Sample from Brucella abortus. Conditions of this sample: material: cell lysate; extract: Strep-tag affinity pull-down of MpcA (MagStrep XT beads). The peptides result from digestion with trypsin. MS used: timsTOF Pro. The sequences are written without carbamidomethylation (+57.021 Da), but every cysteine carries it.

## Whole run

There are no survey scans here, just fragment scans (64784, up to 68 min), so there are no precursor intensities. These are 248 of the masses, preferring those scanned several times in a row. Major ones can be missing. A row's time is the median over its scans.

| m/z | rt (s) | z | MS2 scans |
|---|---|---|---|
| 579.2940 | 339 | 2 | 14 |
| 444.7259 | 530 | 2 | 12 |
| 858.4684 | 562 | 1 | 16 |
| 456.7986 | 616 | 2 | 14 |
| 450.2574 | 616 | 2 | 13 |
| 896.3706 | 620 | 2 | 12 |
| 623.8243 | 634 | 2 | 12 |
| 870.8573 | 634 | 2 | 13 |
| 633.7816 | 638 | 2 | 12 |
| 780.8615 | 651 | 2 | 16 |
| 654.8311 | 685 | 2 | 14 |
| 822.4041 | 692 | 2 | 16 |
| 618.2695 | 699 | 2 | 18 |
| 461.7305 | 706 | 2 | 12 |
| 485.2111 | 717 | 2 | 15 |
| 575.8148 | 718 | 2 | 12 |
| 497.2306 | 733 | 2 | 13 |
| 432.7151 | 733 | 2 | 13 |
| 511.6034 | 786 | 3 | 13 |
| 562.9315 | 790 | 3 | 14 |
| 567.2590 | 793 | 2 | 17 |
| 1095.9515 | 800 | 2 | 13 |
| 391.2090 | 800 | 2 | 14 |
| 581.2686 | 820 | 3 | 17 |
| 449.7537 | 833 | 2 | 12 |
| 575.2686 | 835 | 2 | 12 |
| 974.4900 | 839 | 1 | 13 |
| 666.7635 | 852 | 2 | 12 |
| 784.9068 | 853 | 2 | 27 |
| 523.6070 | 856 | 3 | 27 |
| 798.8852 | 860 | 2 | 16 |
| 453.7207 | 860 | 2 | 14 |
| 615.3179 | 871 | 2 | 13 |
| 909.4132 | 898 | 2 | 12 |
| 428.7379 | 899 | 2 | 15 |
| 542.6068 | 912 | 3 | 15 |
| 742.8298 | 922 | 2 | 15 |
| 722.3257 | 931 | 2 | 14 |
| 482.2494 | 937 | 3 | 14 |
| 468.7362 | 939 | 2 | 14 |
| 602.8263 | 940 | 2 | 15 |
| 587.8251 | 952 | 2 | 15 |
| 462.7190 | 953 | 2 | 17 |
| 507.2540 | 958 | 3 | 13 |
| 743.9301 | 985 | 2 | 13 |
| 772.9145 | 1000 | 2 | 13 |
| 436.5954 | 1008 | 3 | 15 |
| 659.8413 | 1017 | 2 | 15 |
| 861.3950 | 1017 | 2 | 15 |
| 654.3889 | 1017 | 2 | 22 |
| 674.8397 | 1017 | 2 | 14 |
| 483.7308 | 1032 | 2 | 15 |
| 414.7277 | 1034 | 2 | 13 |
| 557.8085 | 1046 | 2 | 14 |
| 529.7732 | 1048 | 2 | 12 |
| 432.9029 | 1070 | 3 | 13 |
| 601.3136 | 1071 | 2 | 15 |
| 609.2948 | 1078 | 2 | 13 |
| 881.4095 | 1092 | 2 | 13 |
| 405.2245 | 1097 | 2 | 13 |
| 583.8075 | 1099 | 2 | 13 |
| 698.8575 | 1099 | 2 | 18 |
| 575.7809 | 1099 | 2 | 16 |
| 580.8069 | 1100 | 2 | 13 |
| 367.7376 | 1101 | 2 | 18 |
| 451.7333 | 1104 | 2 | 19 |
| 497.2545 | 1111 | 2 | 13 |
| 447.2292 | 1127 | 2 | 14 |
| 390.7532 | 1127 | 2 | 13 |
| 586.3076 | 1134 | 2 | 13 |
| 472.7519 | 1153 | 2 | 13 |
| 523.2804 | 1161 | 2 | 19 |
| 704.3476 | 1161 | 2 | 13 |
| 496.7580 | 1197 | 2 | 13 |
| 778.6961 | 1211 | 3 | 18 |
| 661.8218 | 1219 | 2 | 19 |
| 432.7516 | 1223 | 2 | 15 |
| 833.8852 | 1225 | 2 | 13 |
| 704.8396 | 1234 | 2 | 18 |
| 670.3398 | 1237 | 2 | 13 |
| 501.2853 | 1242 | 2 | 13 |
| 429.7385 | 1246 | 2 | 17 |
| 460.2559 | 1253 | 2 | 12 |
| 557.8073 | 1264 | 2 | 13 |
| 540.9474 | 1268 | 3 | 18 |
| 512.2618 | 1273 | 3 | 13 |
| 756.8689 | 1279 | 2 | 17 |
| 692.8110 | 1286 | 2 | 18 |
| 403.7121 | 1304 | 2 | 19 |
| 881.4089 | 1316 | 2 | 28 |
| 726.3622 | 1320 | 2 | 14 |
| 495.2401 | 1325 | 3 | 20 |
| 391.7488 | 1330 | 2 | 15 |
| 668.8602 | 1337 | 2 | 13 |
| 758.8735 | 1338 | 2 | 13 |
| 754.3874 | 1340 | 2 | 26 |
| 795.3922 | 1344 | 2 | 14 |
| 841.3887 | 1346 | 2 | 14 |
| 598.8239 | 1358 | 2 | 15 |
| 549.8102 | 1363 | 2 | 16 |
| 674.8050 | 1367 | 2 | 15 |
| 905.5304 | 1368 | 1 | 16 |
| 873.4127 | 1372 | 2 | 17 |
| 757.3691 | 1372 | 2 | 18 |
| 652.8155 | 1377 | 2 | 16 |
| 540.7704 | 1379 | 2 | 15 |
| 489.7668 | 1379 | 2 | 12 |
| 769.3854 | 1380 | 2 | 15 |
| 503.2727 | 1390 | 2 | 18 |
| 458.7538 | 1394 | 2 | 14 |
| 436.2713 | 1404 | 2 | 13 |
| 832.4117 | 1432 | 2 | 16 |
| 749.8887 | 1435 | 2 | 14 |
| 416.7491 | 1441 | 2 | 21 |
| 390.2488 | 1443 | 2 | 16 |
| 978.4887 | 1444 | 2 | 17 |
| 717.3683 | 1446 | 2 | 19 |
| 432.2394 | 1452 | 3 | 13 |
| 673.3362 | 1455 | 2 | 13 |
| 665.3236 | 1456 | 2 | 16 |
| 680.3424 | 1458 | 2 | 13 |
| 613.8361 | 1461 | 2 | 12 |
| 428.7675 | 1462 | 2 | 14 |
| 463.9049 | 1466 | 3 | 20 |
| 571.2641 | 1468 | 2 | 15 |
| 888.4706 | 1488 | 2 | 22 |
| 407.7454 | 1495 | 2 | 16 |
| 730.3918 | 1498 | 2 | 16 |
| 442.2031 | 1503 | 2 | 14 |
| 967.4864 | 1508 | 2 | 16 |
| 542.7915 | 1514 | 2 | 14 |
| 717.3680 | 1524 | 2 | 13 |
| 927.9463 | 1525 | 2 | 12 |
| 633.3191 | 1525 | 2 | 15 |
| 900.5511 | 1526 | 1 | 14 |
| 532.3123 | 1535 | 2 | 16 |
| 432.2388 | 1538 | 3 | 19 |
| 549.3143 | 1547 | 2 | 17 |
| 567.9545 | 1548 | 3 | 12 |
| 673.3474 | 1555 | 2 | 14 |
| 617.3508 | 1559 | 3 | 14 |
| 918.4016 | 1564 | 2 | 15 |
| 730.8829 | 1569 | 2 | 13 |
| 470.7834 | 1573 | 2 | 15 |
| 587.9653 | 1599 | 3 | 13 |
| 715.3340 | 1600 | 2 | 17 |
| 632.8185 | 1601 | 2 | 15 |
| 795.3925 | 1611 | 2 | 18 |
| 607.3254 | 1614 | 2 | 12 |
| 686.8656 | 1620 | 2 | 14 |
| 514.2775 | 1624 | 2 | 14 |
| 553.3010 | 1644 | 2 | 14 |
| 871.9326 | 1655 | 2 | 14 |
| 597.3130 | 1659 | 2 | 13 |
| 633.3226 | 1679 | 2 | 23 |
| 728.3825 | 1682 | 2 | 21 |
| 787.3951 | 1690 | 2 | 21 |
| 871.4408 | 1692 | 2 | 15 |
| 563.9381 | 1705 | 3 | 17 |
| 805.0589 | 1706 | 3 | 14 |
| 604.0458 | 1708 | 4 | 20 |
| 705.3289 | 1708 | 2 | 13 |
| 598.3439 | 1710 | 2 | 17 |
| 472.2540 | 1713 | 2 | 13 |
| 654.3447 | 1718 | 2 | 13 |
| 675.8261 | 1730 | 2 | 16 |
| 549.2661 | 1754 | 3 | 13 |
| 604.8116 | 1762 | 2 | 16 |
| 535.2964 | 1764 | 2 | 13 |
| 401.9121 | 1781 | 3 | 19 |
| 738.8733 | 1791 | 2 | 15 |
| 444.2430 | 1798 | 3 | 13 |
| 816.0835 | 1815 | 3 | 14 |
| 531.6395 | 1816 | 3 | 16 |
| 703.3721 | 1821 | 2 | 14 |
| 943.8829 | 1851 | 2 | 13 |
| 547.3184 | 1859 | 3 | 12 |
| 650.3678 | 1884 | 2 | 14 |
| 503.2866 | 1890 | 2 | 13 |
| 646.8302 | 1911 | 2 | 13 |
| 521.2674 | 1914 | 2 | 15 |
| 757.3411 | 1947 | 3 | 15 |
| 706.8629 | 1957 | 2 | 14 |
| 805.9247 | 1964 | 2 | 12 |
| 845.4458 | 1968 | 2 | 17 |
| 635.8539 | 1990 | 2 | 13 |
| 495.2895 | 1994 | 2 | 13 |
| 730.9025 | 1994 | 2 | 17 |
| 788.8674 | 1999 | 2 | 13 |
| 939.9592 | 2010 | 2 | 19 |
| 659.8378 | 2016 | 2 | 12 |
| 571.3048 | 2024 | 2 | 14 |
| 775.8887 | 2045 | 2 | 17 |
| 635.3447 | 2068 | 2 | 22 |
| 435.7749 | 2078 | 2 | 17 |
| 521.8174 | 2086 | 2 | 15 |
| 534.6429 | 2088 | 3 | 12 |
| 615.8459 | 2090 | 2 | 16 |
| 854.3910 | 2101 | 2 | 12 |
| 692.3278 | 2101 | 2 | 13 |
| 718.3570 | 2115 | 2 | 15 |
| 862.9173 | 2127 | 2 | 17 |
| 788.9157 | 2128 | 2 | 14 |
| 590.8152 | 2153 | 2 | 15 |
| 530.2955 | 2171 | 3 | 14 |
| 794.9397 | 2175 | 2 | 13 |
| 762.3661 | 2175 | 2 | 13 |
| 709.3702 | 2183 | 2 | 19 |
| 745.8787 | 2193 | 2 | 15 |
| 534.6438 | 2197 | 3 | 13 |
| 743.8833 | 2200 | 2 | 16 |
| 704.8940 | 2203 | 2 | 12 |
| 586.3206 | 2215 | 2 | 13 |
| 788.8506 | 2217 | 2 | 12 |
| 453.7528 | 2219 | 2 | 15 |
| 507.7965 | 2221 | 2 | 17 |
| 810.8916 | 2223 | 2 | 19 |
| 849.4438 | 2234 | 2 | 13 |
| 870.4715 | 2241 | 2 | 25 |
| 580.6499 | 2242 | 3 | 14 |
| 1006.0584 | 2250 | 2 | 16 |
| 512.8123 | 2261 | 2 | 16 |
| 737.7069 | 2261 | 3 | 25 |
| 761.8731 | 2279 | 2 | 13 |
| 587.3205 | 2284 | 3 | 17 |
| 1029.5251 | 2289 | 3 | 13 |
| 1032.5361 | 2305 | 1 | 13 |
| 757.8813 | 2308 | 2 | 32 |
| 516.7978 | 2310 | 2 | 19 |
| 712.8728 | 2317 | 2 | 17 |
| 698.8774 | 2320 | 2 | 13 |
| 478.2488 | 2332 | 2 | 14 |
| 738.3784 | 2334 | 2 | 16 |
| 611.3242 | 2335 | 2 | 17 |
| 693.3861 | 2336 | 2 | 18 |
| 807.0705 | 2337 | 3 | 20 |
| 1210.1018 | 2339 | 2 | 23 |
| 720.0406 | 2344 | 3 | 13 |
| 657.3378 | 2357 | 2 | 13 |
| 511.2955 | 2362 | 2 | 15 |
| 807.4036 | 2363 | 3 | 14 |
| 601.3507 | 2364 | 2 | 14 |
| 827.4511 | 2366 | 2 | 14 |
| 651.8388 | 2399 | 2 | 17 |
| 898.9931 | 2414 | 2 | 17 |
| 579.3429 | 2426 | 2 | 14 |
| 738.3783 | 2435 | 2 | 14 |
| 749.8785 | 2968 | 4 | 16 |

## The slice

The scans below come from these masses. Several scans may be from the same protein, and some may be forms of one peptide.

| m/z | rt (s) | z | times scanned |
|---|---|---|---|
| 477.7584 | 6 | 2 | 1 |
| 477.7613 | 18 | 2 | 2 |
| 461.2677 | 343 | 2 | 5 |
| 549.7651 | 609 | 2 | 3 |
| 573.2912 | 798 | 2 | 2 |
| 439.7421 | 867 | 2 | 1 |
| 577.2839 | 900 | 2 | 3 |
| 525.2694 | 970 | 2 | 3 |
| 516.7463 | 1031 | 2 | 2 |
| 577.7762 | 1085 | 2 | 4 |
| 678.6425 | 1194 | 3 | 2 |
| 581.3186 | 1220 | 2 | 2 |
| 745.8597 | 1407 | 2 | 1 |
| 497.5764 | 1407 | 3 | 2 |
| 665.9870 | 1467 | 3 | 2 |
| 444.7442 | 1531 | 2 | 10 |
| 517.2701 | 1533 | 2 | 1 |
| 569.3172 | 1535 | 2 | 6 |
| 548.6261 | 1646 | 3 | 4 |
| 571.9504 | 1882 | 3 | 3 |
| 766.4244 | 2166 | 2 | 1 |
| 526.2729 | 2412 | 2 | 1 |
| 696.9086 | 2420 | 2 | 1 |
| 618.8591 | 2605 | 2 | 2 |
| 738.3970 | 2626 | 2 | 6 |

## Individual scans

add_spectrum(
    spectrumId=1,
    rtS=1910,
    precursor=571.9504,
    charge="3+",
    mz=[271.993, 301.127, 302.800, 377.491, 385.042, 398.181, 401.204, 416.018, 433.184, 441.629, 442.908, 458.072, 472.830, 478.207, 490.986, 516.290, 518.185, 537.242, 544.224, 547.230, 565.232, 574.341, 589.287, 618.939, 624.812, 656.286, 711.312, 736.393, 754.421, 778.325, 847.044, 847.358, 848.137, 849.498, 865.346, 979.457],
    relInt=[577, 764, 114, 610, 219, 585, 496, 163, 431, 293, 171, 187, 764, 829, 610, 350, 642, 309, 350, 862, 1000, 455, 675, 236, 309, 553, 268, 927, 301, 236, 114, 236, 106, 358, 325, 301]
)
Interpreted peaks:
736.39 → y6+
849.50 → y7+ +I
301.13 → b2+ +YH
398.18 → b3+ +P
778.33 → b7+
865.35 → b8+ +S
433.18 → b8++
847.36 → b8-H2O+
565.23 → internal PHGDAS
Best match: YHPHGDASIYDALVR (highly likely)
Source protein: DNA gyrase subunit A (gyrA, Q57D40)

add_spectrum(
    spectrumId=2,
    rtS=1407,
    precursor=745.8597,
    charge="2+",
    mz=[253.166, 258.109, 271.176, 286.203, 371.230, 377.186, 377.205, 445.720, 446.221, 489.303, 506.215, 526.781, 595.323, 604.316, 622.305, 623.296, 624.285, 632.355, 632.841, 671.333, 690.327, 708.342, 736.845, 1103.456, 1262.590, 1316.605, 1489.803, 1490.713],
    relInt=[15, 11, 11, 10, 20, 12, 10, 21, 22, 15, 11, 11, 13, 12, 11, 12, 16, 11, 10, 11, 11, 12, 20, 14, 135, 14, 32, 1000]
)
Interpreted peaks:
506.22 → y4+
445.72 → y7++ +LRD
1262.59 → y11+
1316.61 → b12+
623.30 → y11-NH3++
736.85 → p-H2O++
1490.71 → p+
446.22 → y7++ 13C
Best match: IDGISDLRDESDR (highly likely)
Source protein: DNA gyrase subunit A (gyrA, Q57D40)

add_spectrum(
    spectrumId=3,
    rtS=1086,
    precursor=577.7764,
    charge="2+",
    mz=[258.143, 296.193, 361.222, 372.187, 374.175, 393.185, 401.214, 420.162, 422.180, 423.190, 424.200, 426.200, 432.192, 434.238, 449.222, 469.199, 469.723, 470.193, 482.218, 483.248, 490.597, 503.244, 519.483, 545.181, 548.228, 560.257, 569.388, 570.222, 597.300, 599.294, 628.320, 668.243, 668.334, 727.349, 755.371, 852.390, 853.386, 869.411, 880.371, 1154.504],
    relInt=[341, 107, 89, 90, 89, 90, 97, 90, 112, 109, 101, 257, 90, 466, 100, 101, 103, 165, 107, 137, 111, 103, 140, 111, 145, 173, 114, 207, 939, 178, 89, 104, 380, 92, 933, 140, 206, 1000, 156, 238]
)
Interpreted peaks:
434.24 → y4+
597.30 → y5+ +Y
668.33 → y6+ +A
755.37 → y7+ +S
869.41 → y8+ +N
852.39 → y8-NH3+
426.20 → y8-H2O++
469.20 → b5-H2O+
470.19 → b5-NH3+
258.14 → a3+
372.19 → internal GINS
423.19 → internal SAYT
Best match: N(deam)GINSAYTTGR (highly likely)
Source protein: DNA gyrase subunit A (gyrA, Q57D40)

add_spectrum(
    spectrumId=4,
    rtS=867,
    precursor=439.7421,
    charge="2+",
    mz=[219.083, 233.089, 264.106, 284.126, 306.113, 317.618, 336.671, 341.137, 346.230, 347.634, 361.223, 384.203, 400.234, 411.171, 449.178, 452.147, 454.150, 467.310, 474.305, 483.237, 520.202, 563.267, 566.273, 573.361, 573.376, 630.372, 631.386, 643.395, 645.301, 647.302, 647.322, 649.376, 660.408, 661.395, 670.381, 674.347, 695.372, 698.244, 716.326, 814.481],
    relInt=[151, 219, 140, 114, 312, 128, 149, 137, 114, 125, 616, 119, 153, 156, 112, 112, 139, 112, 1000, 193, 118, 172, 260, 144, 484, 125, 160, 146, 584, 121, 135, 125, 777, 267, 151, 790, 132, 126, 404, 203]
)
Interpreted peaks:
361.22 → y3+ +VSR
474.31 → y4+ +I
573.38 → y5+ +V
660.41 → y6+ +S
219.08 → b2+ +AM(ox)
306.11 → b3+ +S
Best match: AM(ox)SVIVSR (almost certain)
Source protein: DNA gyrase subunit A (gyrA, Q57D40)

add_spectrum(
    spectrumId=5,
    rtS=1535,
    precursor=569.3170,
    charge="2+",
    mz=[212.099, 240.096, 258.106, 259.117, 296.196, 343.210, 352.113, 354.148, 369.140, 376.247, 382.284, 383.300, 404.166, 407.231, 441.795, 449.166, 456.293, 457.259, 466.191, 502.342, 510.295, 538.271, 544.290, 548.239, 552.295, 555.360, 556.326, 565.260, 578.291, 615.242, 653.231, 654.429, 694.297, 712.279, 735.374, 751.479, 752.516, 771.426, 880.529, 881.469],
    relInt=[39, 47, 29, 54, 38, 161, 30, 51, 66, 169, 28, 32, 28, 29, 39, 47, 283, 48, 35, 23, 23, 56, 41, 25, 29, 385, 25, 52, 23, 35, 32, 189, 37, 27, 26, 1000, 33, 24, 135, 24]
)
Interpreted peaks:
343.21 → y3+ +PAR
456.29 → y4+ +L
555.36 → y5+ +V
654.43 → y6+ +V
751.48 → y7+ +P
376.25 → y7++
880.53 → y8+ +E
258.11 → b2+ +EQ
240.10 → b2-H2O+
369.14 → b3-H2O+
466.19 → b4-H2O+
565.26 → b5-H2O+
296.20 → internal PVV
Best match: EQEPVVLPAR (almost certain)
Source protein: DNA gyrase subunit A (gyrA, Q57D40)

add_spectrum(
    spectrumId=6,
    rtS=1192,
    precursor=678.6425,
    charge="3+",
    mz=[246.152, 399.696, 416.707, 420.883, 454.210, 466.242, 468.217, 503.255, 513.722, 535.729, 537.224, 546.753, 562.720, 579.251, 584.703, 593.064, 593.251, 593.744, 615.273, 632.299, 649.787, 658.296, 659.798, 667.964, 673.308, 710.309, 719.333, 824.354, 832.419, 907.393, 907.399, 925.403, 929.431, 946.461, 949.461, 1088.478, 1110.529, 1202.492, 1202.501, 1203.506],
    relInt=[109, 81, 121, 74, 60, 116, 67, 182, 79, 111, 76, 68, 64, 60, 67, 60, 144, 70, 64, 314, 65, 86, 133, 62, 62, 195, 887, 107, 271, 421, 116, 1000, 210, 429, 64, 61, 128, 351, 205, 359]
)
Interpreted peaks:
246.15 → y2+ +AR
503.26 → y4+ +EQ
632.30 → y5+ +E
719.33 → y6+ +S
832.42 → y7+ +L
416.71 → y7++
946.46 → y8+ +N
466.24 → b4+
710.31 → b6+ +ED
824.35 → b7+ +N
925.40 → b8+ +T
1088.48 → b9+ +Y
1202.50 → b10+ +N
658.30 → b11++ +L
615.27 → y5-NH3+
929.43 → y8-NH3+
546.75 → y9-NH3++
907.39 → b8-H2O+
535.73 → b9-H2O++
593.25 → b10-NH3++
649.79 → b11-NH3++
Best match: HTLNEDNTYNLSEEQAR (almost certain)
Source protein: DNA gyrase subunit A (gyrA, Q57D40)

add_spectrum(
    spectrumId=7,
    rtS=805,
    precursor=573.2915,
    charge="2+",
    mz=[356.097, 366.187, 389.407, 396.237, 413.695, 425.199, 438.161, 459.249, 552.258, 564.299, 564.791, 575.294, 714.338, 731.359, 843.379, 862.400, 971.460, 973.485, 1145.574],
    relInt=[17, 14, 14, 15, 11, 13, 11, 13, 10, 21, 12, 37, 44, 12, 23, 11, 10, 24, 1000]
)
Interpreted peaks:
731.36 → y6+
366.19 → y6++
973.49 → y8+ +IE
971.46 → b9+
714.34 → y6-NH3+
843.38 → y7-NH3+
1145.57 → p+
Best match: ATIEPMRGDR (highly likely)
Source protein: DNA gyrase subunit A (gyrA, Q57D40)

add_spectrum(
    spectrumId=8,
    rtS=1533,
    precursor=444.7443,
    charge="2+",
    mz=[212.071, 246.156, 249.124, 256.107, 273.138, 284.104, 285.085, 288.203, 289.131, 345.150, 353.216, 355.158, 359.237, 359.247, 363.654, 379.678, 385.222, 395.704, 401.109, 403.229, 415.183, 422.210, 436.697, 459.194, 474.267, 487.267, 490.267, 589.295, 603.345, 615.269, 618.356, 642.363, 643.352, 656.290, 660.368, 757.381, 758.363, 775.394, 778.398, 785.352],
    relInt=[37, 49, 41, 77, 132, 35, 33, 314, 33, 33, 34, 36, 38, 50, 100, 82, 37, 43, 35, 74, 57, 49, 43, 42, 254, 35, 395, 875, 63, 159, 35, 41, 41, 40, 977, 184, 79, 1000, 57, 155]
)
Interpreted peaks:
288.20 → y2+ +LR
403.23 → y3+ +D
490.27 → y4+ +S
603.35 → y5+ +I
660.37 → y6+ +G
775.39 → y7+ +D
385.22 → y3-H2O+
757.38 → y7-H2O+
758.36 → y7-NH3+
Best match: IDGISDLR (almost certain)
Source protein: DNA gyrase subunit A (gyrA, Q57D40)

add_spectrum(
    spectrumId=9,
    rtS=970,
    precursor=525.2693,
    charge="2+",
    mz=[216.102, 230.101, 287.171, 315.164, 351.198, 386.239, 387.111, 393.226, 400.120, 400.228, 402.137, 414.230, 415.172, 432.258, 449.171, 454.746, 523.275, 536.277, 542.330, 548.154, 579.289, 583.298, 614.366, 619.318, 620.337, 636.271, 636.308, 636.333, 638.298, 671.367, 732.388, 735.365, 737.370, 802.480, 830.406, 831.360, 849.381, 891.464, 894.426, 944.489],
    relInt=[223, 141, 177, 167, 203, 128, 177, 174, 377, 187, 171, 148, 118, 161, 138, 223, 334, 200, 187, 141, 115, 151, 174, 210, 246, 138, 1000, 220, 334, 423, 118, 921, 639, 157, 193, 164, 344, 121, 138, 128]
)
Interpreted peaks:
579.29 → y5+
636.31 → y6+ +G
735.37 → y7+ +V
891.46 → y9+ +GV
315.16 → b4+
414.23 → b5+ +V
671.37 → y7-CH4SO+
944.49 → y10-H2O+
287.17 → a4+
386.24 → a5+
Best match: SAGVVGEVM(ox)GK (highly likely)
Source protein: DNA gyrase subunit A (gyrA, Q57D40)

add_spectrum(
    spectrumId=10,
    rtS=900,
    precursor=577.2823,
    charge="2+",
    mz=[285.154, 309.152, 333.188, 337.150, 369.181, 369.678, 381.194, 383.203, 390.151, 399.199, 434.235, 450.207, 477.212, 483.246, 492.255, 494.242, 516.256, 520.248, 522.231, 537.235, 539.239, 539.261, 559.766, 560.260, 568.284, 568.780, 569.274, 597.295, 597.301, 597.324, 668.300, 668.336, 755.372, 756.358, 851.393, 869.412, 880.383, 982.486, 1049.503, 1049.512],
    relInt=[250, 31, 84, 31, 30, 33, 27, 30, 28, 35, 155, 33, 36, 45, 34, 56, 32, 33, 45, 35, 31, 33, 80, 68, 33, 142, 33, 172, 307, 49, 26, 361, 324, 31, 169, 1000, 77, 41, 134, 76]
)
Compared with scan 3, the neutral mass is about 0.99 Da lighter. Recurring here: that scan's y4+, y5+, y6+, y7+ and y8+.
Interpreted peaks:
333.19 → y3+ +TGR
434.24 → y4+ +T
597.30 → y5+ +Y
668.34 → y6+ +A
755.37 → y7+ +S
869.41 → y8+ +N
982.49 → y9+ +I
285.15 → b3+ +NGI
399.20 → b4+ +N
369.18 → y7-H2O++
369.68 → y7-NH3++
851.39 → y8-H2O+
539.26 → b6-H2O+
568.28 → p-H2O++
Best match: NGINSAYTTGR (almost certain)
Source protein: DNA gyrase subunit A (gyrA, Q57D40)

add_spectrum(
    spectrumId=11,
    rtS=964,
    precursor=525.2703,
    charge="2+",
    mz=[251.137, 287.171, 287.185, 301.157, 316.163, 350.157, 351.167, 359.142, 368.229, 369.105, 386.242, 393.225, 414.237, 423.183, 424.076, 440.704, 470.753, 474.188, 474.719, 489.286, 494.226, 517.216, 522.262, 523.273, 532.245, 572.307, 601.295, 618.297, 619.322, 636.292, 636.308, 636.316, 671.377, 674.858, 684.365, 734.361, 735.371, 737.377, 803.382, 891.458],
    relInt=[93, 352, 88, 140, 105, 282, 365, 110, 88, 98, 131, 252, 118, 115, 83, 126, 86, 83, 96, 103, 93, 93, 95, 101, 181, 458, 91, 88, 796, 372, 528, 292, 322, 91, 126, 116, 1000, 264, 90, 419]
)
Same precursor as scan 9 and at about the same time. Shared peaks include scan 9's b5+, y6+, y7+ and y9+.
Interpreted peaks:
351.17 → y3+ +M(ox)GK
636.31 → y6+ +GEV
735.37 → y7+ +V
891.46 → y9+ +GV
414.24 → b5+
287.17 → y3-CH4SO+
572.31 → y6-CH4SO+
618.30 → y6-H2O+
671.38 → y7-CH4SO+
386.24 → a5+
Best match: SAGVVGEVM(ox)GK (highly likely)
Source protein: DNA gyrase subunit A (gyrA, Q57D40)

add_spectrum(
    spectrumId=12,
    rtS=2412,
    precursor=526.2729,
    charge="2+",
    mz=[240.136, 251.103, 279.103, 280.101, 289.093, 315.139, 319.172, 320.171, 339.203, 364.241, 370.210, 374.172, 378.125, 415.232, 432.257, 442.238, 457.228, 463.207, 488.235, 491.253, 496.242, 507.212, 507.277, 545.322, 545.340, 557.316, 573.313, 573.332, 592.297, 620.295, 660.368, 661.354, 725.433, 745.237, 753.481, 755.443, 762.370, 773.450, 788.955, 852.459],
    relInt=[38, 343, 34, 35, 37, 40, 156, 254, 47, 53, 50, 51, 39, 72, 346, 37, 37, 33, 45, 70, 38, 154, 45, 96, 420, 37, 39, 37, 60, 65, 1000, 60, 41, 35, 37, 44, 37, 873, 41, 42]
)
Interpreted peaks:
319.17 → y3+ +GSR
432.26 → y4+ +L
545.34 → y5+ +I
660.37 → y6+ +D
773.45 → y7+ +L
507.21 → b4+
620.30 → b5+ +I
415.23 → y4-NH3+
755.44 → y7-H2O+
374.17 → b3-H2O+
251.10 → a2+
592.30 → a5+
Best match: DYLDILGSR (almost certain)
Source protein: DNA gyrase subunit A (gyrA, Q57D40)

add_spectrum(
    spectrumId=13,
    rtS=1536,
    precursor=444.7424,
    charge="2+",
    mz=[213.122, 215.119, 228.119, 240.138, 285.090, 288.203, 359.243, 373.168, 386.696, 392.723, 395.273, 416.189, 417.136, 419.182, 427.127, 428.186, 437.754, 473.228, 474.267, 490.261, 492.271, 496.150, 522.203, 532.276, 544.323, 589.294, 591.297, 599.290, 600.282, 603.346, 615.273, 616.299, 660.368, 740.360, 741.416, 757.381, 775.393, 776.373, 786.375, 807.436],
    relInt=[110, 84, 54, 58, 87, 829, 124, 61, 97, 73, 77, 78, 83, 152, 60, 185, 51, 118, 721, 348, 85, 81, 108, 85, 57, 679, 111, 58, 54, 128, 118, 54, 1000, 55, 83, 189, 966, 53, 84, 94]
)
The same precursor as scan 8 and at about the same time. Recurring here: scan 8's y2+, y4+, y5+, y6+ and y7+.
Interpreted peaks:
288.20 → y2+ +LR
490.26 → y4+ +SD
603.35 → y5+ +I
660.37 → y6+ +G
775.39 → y7+ +D
757.38 → y7-H2O+
Best match: IDGISDLR (almost certain)
Source protein: DNA gyrase subunit A (gyrA, Q57D40)

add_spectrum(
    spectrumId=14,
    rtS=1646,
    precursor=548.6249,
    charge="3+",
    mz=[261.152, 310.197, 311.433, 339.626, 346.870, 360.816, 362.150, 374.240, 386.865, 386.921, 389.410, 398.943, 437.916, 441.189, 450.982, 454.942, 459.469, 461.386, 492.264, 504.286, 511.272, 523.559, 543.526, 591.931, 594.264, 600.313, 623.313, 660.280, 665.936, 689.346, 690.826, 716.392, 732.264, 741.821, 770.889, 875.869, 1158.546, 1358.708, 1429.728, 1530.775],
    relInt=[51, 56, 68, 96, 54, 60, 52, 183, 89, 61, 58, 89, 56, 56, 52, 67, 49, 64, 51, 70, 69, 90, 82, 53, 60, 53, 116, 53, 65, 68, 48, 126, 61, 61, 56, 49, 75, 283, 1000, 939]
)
Interpreted peaks:
261.15 → y2+ +NK
374.24 → y3+ +L
689.35 → y6+ +ADE
623.31 → y11++
1429.73 → y13+ +AL
1530.78 → y14+ +T
Best match: LTALGRDEVADELNK (almost certain)
Source protein: DNA gyrase subunit A (gyrA, Q57D40)

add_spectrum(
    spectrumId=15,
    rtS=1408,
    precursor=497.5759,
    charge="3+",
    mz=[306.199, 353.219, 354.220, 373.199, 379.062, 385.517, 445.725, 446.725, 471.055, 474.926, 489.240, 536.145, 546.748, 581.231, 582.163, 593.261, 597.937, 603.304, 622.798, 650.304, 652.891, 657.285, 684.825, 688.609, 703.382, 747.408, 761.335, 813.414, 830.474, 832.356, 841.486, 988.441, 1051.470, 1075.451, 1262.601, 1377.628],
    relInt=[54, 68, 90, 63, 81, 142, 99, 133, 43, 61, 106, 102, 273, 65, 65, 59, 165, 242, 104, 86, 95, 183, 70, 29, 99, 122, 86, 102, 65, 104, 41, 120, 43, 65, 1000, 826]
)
Interpreted peaks:
445.73 → y7++
546.75 → y9++ +SD
1262.60 → y11+ +GI
1377.63 → y12+ +D
988.44 → y8-NH3+
1075.45 → y9-NH3+
622.80 → y11-H2O++
Best match: IDGISDLRDESDR (highly likely)
Source protein: DNA gyrase subunit A (gyrA, Q57D40)

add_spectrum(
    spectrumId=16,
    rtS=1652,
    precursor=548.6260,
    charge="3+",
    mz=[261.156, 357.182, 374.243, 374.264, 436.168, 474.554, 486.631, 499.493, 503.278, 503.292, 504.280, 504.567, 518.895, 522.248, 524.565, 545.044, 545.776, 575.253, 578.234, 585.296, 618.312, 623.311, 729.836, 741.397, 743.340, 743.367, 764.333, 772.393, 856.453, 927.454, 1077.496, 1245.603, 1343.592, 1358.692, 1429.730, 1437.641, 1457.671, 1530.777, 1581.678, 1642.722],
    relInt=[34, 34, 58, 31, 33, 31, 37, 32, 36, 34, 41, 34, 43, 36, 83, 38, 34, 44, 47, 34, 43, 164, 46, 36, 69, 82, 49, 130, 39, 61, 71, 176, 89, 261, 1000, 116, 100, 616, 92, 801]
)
The same precursor as scan 14 and at about the same time. The peaks in common include that scan's y2+, y3+, y11++, y13+ and y14+.
Interpreted peaks:
261.16 → y2+ +NK
374.24 → y3+ +L
503.28 → y4+ +E
618.31 → y5+ +D
1245.60 → y11+
623.31 → y11++
1358.69 → y12+ +L
1429.73 → y13+ +A
1530.78 → y14+ +T
856.45 → b8+
Best match: LTALGRDEVADELNK (almost certain)
Source protein: DNA gyrase subunit A (gyrA, Q57D40)

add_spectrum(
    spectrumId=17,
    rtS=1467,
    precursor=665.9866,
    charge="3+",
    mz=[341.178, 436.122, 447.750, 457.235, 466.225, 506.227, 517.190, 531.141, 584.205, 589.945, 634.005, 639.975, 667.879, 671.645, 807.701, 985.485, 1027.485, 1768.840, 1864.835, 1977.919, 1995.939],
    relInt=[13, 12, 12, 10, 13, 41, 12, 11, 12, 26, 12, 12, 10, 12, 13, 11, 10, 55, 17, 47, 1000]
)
Interpreted peaks:
506.23 → y8++
589.95 → y15+++
985.49 → b9+
1864.84 → y16-H2O+
1995.94 → p+
Best match: IDGISDLRDESDREGYR (about even)
Source protein: DNA gyrase subunit A (gyrA, Q57D40), if the peptide is right

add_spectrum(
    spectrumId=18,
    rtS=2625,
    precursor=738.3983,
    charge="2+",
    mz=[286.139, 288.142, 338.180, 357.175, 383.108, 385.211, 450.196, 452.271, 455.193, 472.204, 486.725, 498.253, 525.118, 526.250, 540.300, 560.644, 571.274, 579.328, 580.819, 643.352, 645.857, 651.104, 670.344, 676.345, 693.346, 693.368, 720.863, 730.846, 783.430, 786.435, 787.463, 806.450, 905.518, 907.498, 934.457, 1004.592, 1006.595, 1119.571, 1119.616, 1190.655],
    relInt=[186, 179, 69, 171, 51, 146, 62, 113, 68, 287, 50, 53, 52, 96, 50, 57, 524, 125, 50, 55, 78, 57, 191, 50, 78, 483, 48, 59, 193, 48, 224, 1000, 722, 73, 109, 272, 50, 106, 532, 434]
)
Interpreted peaks:
338.18 → y2+ +YR
579.33 → y4+ +QL
693.37 → y5+ +N
806.45 → y6+ +L
905.52 → y7+ +V
1004.59 → y8+ +V
1119.62 → y9+ +D
1190.66 → y10+ +A
286.14 → b3+ +DAV
357.18 → b4+ +A
472.20 → b5+ +D
571.27 → b6+ +V
670.34 → b7+ +V
783.43 → b8+ +L
676.35 → y5-NH3+
385.21 → internal VADV
Best match: DAVADVVLNQLYR (almost certain)
Source protein: DNA gyrase subunit A (gyrA, Q57D40)

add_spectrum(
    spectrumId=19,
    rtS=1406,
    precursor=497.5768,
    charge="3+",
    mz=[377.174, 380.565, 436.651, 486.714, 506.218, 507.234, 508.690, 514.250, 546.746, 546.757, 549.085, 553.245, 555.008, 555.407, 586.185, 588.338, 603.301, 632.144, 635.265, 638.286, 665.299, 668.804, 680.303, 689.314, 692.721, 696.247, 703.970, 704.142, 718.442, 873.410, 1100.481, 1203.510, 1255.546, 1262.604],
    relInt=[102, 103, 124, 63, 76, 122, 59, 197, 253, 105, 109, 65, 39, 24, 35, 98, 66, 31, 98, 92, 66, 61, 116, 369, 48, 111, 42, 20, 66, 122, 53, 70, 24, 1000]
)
Interpreted peaks:
377.17 → y3+ +SDR
506.22 → y4+ +E
546.75 → y9++
603.30 → y10++ +I
1262.60 → y11+ +G
689.31 → y12++ +D
873.41 → y7-NH3+
680.30 → y12-H2O++
Best match: IDGISDLRDESDR (almost certain)
Source protein: DNA gyrase subunit A (gyrA, Q57D40)

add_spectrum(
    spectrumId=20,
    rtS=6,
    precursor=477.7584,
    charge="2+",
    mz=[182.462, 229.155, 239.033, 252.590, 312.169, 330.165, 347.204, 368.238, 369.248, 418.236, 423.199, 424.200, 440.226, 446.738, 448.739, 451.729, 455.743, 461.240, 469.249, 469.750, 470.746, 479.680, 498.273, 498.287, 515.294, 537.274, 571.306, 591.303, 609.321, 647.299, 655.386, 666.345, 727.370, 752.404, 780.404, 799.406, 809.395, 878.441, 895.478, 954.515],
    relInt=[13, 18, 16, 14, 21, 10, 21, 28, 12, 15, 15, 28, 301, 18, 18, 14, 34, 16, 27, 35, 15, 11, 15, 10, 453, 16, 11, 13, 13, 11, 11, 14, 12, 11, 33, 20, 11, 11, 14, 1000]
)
Interpreted peaks:
347.20 → y3+ +TAR
418.24 → y4+ +A
515.29 → y5+ +P
727.37 → y7+ +PD
440.23 → b4+
537.27 → b5+ +P
780.40 → b8+ +ATA
498.27 → y5-NH3+
423.20 → b4-NH3+
752.40 → a8+
469.25 → p-NH3++
954.52 → p+
Best match: RAPDPATAR (almost certain)
Source protein: DNA gyrase subunit A (gyrA, Q57D40)

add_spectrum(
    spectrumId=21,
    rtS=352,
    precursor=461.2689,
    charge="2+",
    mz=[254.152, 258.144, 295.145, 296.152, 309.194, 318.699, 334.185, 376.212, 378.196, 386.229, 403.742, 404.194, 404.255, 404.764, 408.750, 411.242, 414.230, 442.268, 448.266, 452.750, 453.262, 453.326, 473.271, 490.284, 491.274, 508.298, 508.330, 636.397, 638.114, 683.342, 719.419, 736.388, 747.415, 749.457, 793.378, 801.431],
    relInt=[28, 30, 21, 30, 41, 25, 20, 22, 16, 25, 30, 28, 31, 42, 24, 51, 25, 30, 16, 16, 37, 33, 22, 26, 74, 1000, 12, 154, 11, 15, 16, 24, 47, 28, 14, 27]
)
Interpreted peaks:
411.24 → y3+ +VHR
508.30 → y4+ +P
636.40 → y5+ +K
318.70 → y5++
414.23 → b4+
747.42 → b7+ +PVH
490.28 → y4-H2O+
491.27 → y4-NH3+
258.14 → a3+
719.42 → a7+
452.75 → p-NH3++
334.19 → internal PVH
Best match: DGLKPVHR (almost certain)
Source protein: DNA gyrase subunit A (gyrA, Q57D40)

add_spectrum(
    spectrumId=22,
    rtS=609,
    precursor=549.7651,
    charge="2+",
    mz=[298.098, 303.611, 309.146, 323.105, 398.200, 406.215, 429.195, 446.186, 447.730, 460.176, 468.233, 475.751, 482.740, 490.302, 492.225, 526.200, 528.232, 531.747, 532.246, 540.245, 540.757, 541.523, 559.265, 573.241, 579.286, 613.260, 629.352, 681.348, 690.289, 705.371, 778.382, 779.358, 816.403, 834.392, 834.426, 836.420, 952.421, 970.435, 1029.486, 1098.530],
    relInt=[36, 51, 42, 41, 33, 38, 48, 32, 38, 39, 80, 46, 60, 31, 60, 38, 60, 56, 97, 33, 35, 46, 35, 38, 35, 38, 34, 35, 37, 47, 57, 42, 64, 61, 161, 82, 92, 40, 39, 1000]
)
Interpreted peaks:
705.37 → y5+
834.43 → y6+ +E
468.23 → y7++ +T
952.42 → b7+
816.40 → y6-H2O+
540.76 → p-H2O++
1098.53 → p+
Best match: YTECRLEK (almost certain)
Source protein: DNA gyrase subunit A (gyrA, Q57D40)

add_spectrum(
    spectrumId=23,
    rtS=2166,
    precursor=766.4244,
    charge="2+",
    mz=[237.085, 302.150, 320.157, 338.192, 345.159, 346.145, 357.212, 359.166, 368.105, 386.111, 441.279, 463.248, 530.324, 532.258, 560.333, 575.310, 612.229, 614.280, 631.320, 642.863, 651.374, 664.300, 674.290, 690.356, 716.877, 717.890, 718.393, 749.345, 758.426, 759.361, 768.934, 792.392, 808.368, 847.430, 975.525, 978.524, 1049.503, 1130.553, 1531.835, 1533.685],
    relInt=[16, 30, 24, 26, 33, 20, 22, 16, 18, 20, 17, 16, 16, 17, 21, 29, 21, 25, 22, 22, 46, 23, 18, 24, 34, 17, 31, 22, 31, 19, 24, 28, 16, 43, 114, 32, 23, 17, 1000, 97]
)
Interpreted peaks:
718.39 → y6+
847.43 → y7+ +E
975.53 → y8+ +K
651.37 → y11++ +NIV
716.88 → y12++ +M
345.16 → b3+ +VMN
441.28 → y4-NH3+
642.86 → y11-NH3++
463.25 → b8-H2O++
1531.84 → p+
Best match: VMNIVKEEMIAVR (almost certain)
Source protein: DNA gyrase subunit A (gyrA, Q57D40)

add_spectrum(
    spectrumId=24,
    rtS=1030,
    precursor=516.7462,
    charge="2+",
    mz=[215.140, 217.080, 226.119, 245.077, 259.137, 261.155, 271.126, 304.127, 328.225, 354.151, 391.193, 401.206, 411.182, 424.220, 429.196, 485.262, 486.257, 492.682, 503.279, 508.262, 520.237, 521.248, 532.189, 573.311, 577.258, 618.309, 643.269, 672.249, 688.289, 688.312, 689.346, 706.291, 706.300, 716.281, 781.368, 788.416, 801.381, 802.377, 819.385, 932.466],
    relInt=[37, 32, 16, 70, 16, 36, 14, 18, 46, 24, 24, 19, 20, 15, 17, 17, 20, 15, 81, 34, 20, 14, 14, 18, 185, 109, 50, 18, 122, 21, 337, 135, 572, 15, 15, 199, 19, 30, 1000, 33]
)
Compared with scan 16, the neutral mass is about 611.38 Da lighter. The peaks in common include that scan's y2+, y4+ and y5+. Moved by the same mass: that scan's b8+ to 245.08 (b2+ here).
Interpreted peaks:
261.16 → y2+ +NK
503.28 → y4+ +EL
618.31 → y5+ +D
689.35 → y6+ +A
788.42 → y7+ +V
245.08 → b2+ +DE
486.26 → y4-NH3+
217.08 → a2+
429.20 → internal ADEL
Best match: DEVADELNK (almost certain)
Source protein: DNA gyrase subunit A (gyrA, Q57D40)
Likely interfering peptide: TLLEGEESR (2+, m/z 517.26): b2+ 215.14, b3+ 328.23, y3+ 391.19, y4+ 520.24, y5+ 577.26, y6+ 706.30, y7+ 819.39, y8+ 932.47

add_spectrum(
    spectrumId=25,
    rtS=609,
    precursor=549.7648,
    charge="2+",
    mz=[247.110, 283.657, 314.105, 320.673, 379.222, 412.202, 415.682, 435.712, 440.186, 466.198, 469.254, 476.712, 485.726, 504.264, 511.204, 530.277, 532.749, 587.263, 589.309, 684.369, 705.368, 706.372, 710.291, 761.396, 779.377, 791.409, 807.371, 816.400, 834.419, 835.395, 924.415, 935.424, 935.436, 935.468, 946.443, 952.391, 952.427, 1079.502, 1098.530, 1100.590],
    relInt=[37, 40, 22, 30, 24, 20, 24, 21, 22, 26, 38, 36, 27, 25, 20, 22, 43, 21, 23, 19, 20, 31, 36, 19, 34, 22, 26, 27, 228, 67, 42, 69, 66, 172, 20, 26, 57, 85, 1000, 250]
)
Same precursor as scan 22 and at about the same time. The peaks in common include that scan's b7+, y5+ and y6+.
Interpreted peaks:
705.37 → y5+
834.42 → y6+ +E
935.47 → y7+ +T
710.29 → b5+
952.43 → b7+ +LE
476.71 → b7++
816.40 → y6-H2O+
247.11 → b2-H2O+
1098.53 → p+
Best match: YTECRLEK (almost certain)
Source protein: DNA gyrase subunit A (gyrA, Q57D40)

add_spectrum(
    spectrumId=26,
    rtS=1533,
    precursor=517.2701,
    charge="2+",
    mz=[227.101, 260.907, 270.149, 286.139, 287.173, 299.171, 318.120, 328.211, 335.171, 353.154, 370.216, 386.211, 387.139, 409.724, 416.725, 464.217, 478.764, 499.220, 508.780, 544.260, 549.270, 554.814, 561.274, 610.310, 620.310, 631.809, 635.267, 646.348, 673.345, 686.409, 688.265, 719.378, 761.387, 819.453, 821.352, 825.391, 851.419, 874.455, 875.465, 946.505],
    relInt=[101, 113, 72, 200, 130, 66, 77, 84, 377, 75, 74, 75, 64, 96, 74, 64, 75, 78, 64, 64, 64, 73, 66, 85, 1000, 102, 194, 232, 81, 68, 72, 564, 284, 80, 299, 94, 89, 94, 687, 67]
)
Relative to scan 9, this peptide measures about 16.00 Da lighter. Shifted by that mass: that scan's y6+ to 620.31, y7+ to 719.38, y9+ to 875.47.
Interpreted peaks:
335.17 → y3+ +MGK
620.31 → y6+ +GEV
719.38 → y7+ +V
409.72 → y8++ +V
875.47 → y9+ +G
946.51 → y10+ +A
286.14 → internal VGE
Best match: SAGVVGEVMGK (almost certain)
Source protein: DNA gyrase subunit A (gyrA, Q57D40)

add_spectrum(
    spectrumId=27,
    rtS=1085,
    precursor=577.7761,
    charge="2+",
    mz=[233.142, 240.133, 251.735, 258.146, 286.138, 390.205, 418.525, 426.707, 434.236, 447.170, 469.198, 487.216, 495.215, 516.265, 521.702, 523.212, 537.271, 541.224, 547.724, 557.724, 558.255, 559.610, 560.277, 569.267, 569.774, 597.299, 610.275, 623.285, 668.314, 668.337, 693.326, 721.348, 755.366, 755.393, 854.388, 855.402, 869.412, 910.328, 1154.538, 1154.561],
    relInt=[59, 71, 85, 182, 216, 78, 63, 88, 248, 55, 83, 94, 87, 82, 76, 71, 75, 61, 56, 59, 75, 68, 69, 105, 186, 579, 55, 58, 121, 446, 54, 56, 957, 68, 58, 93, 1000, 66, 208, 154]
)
The same precursor as scan 3 and at about the same time. Recurring here: that scan's y4+, y5+, y6+, y7+ and y8+.
Interpreted peaks:
434.24 → y4+
597.30 → y5+ +Y
668.34 → y6+ +A
755.37 → y7+ +S
869.41 → y8+ +N
286.14 → b3+ +N(deam)GI
487.22 → b5+ +NS
558.26 → b6+ +A
541.22 → b6-NH3+
258.15 → a3+
569.27 → p-NH3++
1154.54 → p+
Best match: N(deam)GINSAYTTGR (highly likely)
Source protein: DNA gyrase subunit A (gyrA, Q57D40)

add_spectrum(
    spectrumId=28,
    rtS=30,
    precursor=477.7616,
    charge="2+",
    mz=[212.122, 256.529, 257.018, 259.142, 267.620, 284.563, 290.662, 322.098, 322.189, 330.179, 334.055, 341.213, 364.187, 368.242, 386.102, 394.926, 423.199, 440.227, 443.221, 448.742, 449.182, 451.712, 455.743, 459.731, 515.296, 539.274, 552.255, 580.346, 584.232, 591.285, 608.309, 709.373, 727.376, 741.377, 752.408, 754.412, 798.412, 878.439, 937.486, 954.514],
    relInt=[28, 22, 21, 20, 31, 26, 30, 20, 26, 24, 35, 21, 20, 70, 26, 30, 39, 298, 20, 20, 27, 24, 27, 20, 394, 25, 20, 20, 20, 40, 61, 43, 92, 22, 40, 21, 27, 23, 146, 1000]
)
Same precursor as scan 20 and at about the same time. Recurring here: that scan's b4+, y5+ and y7+.
Interpreted peaks:
515.30 → y5+
727.38 → y7+ +PD
364.19 → y7++
798.41 → y8+ +A
440.23 → b4+
608.31 → b6+ +PA
709.37 → b7+ +T
330.18 → y3-NH3+
423.20 → b4-NH3+
591.29 → b6-NH3+
954.51 → p+
Best match: RAPDPATAR (almost certain)
Source protein: DNA gyrase subunit A (gyrA, Q57D40)

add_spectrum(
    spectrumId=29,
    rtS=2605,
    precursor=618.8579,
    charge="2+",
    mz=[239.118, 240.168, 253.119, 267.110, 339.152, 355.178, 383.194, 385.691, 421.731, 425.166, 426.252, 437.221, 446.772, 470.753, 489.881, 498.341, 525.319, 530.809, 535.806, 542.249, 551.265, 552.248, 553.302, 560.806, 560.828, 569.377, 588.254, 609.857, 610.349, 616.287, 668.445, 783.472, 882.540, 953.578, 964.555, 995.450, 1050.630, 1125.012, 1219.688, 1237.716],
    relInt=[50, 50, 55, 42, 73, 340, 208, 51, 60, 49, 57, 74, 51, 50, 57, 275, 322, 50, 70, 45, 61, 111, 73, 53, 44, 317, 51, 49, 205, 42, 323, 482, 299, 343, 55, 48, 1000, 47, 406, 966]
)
Interpreted peaks:
498.34 → y4+
569.38 → y5+ +A
668.45 → y6+ +V
783.47 → y7+ +D
882.54 → y8+ +V
953.58 → y9+ +A
1050.63 → y10+ +P
355.18 → b3+ +WPA
551.27 → b5-H2O+
609.86 → p-H2O++
610.35 → p-NH3++
383.19 → internal PAVD
553.30 → internal PAVDVA
Best match: WPAVDVAPLIR (almost certain)
Source protein: DNA gyrase subunit A (gyrA, Q57D40)

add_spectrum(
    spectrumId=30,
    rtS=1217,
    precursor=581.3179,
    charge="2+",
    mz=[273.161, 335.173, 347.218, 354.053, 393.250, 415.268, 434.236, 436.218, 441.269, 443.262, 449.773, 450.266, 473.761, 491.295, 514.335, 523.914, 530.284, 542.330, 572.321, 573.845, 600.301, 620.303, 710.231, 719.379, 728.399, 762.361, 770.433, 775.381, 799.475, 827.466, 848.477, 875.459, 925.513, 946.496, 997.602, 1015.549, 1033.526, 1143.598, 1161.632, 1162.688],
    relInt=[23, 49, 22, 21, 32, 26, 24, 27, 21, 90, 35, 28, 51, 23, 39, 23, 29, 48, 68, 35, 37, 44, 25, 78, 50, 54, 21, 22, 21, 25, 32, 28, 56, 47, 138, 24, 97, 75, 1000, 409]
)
Compared with scan 26, the neutral mass is about 128.10 Da heavier. Shared peaks include that scan's y3+, y6+, y7+, y9+ and y10+. Moved by the same mass, divided by the ion's charge: that scan's y8++ to 473.76 (y10++ here).
Interpreted peaks:
335.17 → y3+ +MGK
434.24 → y4+ +V
620.30 → y6+ +GE
719.38 → y7+ +V
875.46 → y9+ +GV
946.50 → y10+ +A
473.76 → y10++
1033.53 → y11+ +S
443.26 → b5+
542.33 → b6+ +V
728.40 → b8+ +GE
827.47 → b9+ +V
415.27 → a5+
514.34 → a6+
572.32 → p-H2O++
1161.63 → p+
Best match: KSAGVVGEVMGK (almost certain)
Source protein: DNA gyrase subunit A (gyrA, Q57D40)

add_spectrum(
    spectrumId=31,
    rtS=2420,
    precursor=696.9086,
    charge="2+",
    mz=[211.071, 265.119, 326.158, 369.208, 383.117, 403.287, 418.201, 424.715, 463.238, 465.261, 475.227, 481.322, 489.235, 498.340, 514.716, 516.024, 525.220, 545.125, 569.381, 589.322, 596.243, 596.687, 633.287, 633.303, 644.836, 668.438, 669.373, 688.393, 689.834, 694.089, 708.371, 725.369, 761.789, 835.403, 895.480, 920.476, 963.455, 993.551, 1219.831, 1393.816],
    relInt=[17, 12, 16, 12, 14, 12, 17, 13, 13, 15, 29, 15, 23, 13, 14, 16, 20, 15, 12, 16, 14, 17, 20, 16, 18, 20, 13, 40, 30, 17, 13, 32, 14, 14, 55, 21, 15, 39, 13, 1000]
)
Compared with scan 29, the neutral mass is about 156.10 Da heavier. The peaks in common include that scan's y4+, y5+ and y6+.
Interpreted peaks:
498.34 → y4+
569.38 → y5+ +A
668.44 → y6+ +V
725.37 → b6+
895.48 → b8+ +VA
481.32 → y4-NH3+
326.16 → b2-NH3+
688.39 → p-NH3++
Best match: RWPAVDVAPLIR (highly likely)
Source protein: DNA gyrase subunit A (gyrA, Q57D40)

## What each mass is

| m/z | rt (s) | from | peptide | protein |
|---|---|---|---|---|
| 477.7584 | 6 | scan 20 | RAPDPATAR | gyrA |
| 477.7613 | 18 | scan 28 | RAPDPATAR | gyrA |
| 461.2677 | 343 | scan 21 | DGLKPVHR | gyrA |
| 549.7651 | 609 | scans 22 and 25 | YTECRLEK | gyrA |
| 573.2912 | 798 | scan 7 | ATIEPMRGDR | gyrA |
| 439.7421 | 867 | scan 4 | AM(ox)SVIVSR | gyrA |
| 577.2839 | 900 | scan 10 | NGINSAYTTGR | gyrA |
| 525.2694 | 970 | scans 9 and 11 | SAGVVGEVM(ox)GK | gyrA |
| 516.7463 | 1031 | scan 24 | DEVADELNK | gyrA |
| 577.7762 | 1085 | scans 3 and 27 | N(deam)GINSAYTTGR | gyrA |
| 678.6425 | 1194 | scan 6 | HTLNEDNTYNLSEEQAR | gyrA |
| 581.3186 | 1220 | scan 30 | KSAGVVGEVMGK | gyrA |
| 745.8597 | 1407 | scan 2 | IDGISDLRDESDR | gyrA |
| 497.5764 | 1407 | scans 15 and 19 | IDGISDLRDESDR | gyrA |
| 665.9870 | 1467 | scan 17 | IDGISDLRDESDREGYR (uncertain) | gyrA, if the peptide is right |
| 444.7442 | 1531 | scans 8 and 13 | IDGISDLR | gyrA |
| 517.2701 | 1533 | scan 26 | SAGVVGEVMGK | gyrA |
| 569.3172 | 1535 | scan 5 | EQEPVVLPAR | gyrA |
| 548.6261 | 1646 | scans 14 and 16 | LTALGRDEVADELNK | gyrA |
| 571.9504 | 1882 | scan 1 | YHPHGDASIYDALVR | gyrA |
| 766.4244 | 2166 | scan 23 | VMNIVKEEMIAVR | gyrA |
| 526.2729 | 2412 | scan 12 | DYLDILGSR | gyrA |
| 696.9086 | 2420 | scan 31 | RWPAVDVAPLIR | gyrA |
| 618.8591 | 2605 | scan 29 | WPAVDVAPLIR | gyrA |
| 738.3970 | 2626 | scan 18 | DAVADVVLNQLYR | gyrA |

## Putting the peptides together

- Scans 1, 2, 3, 4, 5, 6, 7, 8, 9, 10, 11, 12, 13, 14, 15, 16, 18, 19, 20, 21, 22, 23, 24, 25, 26, 27, 28, 29, 30 and 31: 20 peptides of DNA gyrase subunit A (gyrA, Q57D40). These scans cover residues 29-36, 43-50, 69-95, 126-133, 157-166, 231-241, 250-259, 289-301, 313-325, 402-410, 417-428, 435-451, 461-475, 482-490 and 493-505 of its 922 residues. Scan 17 may belong here too.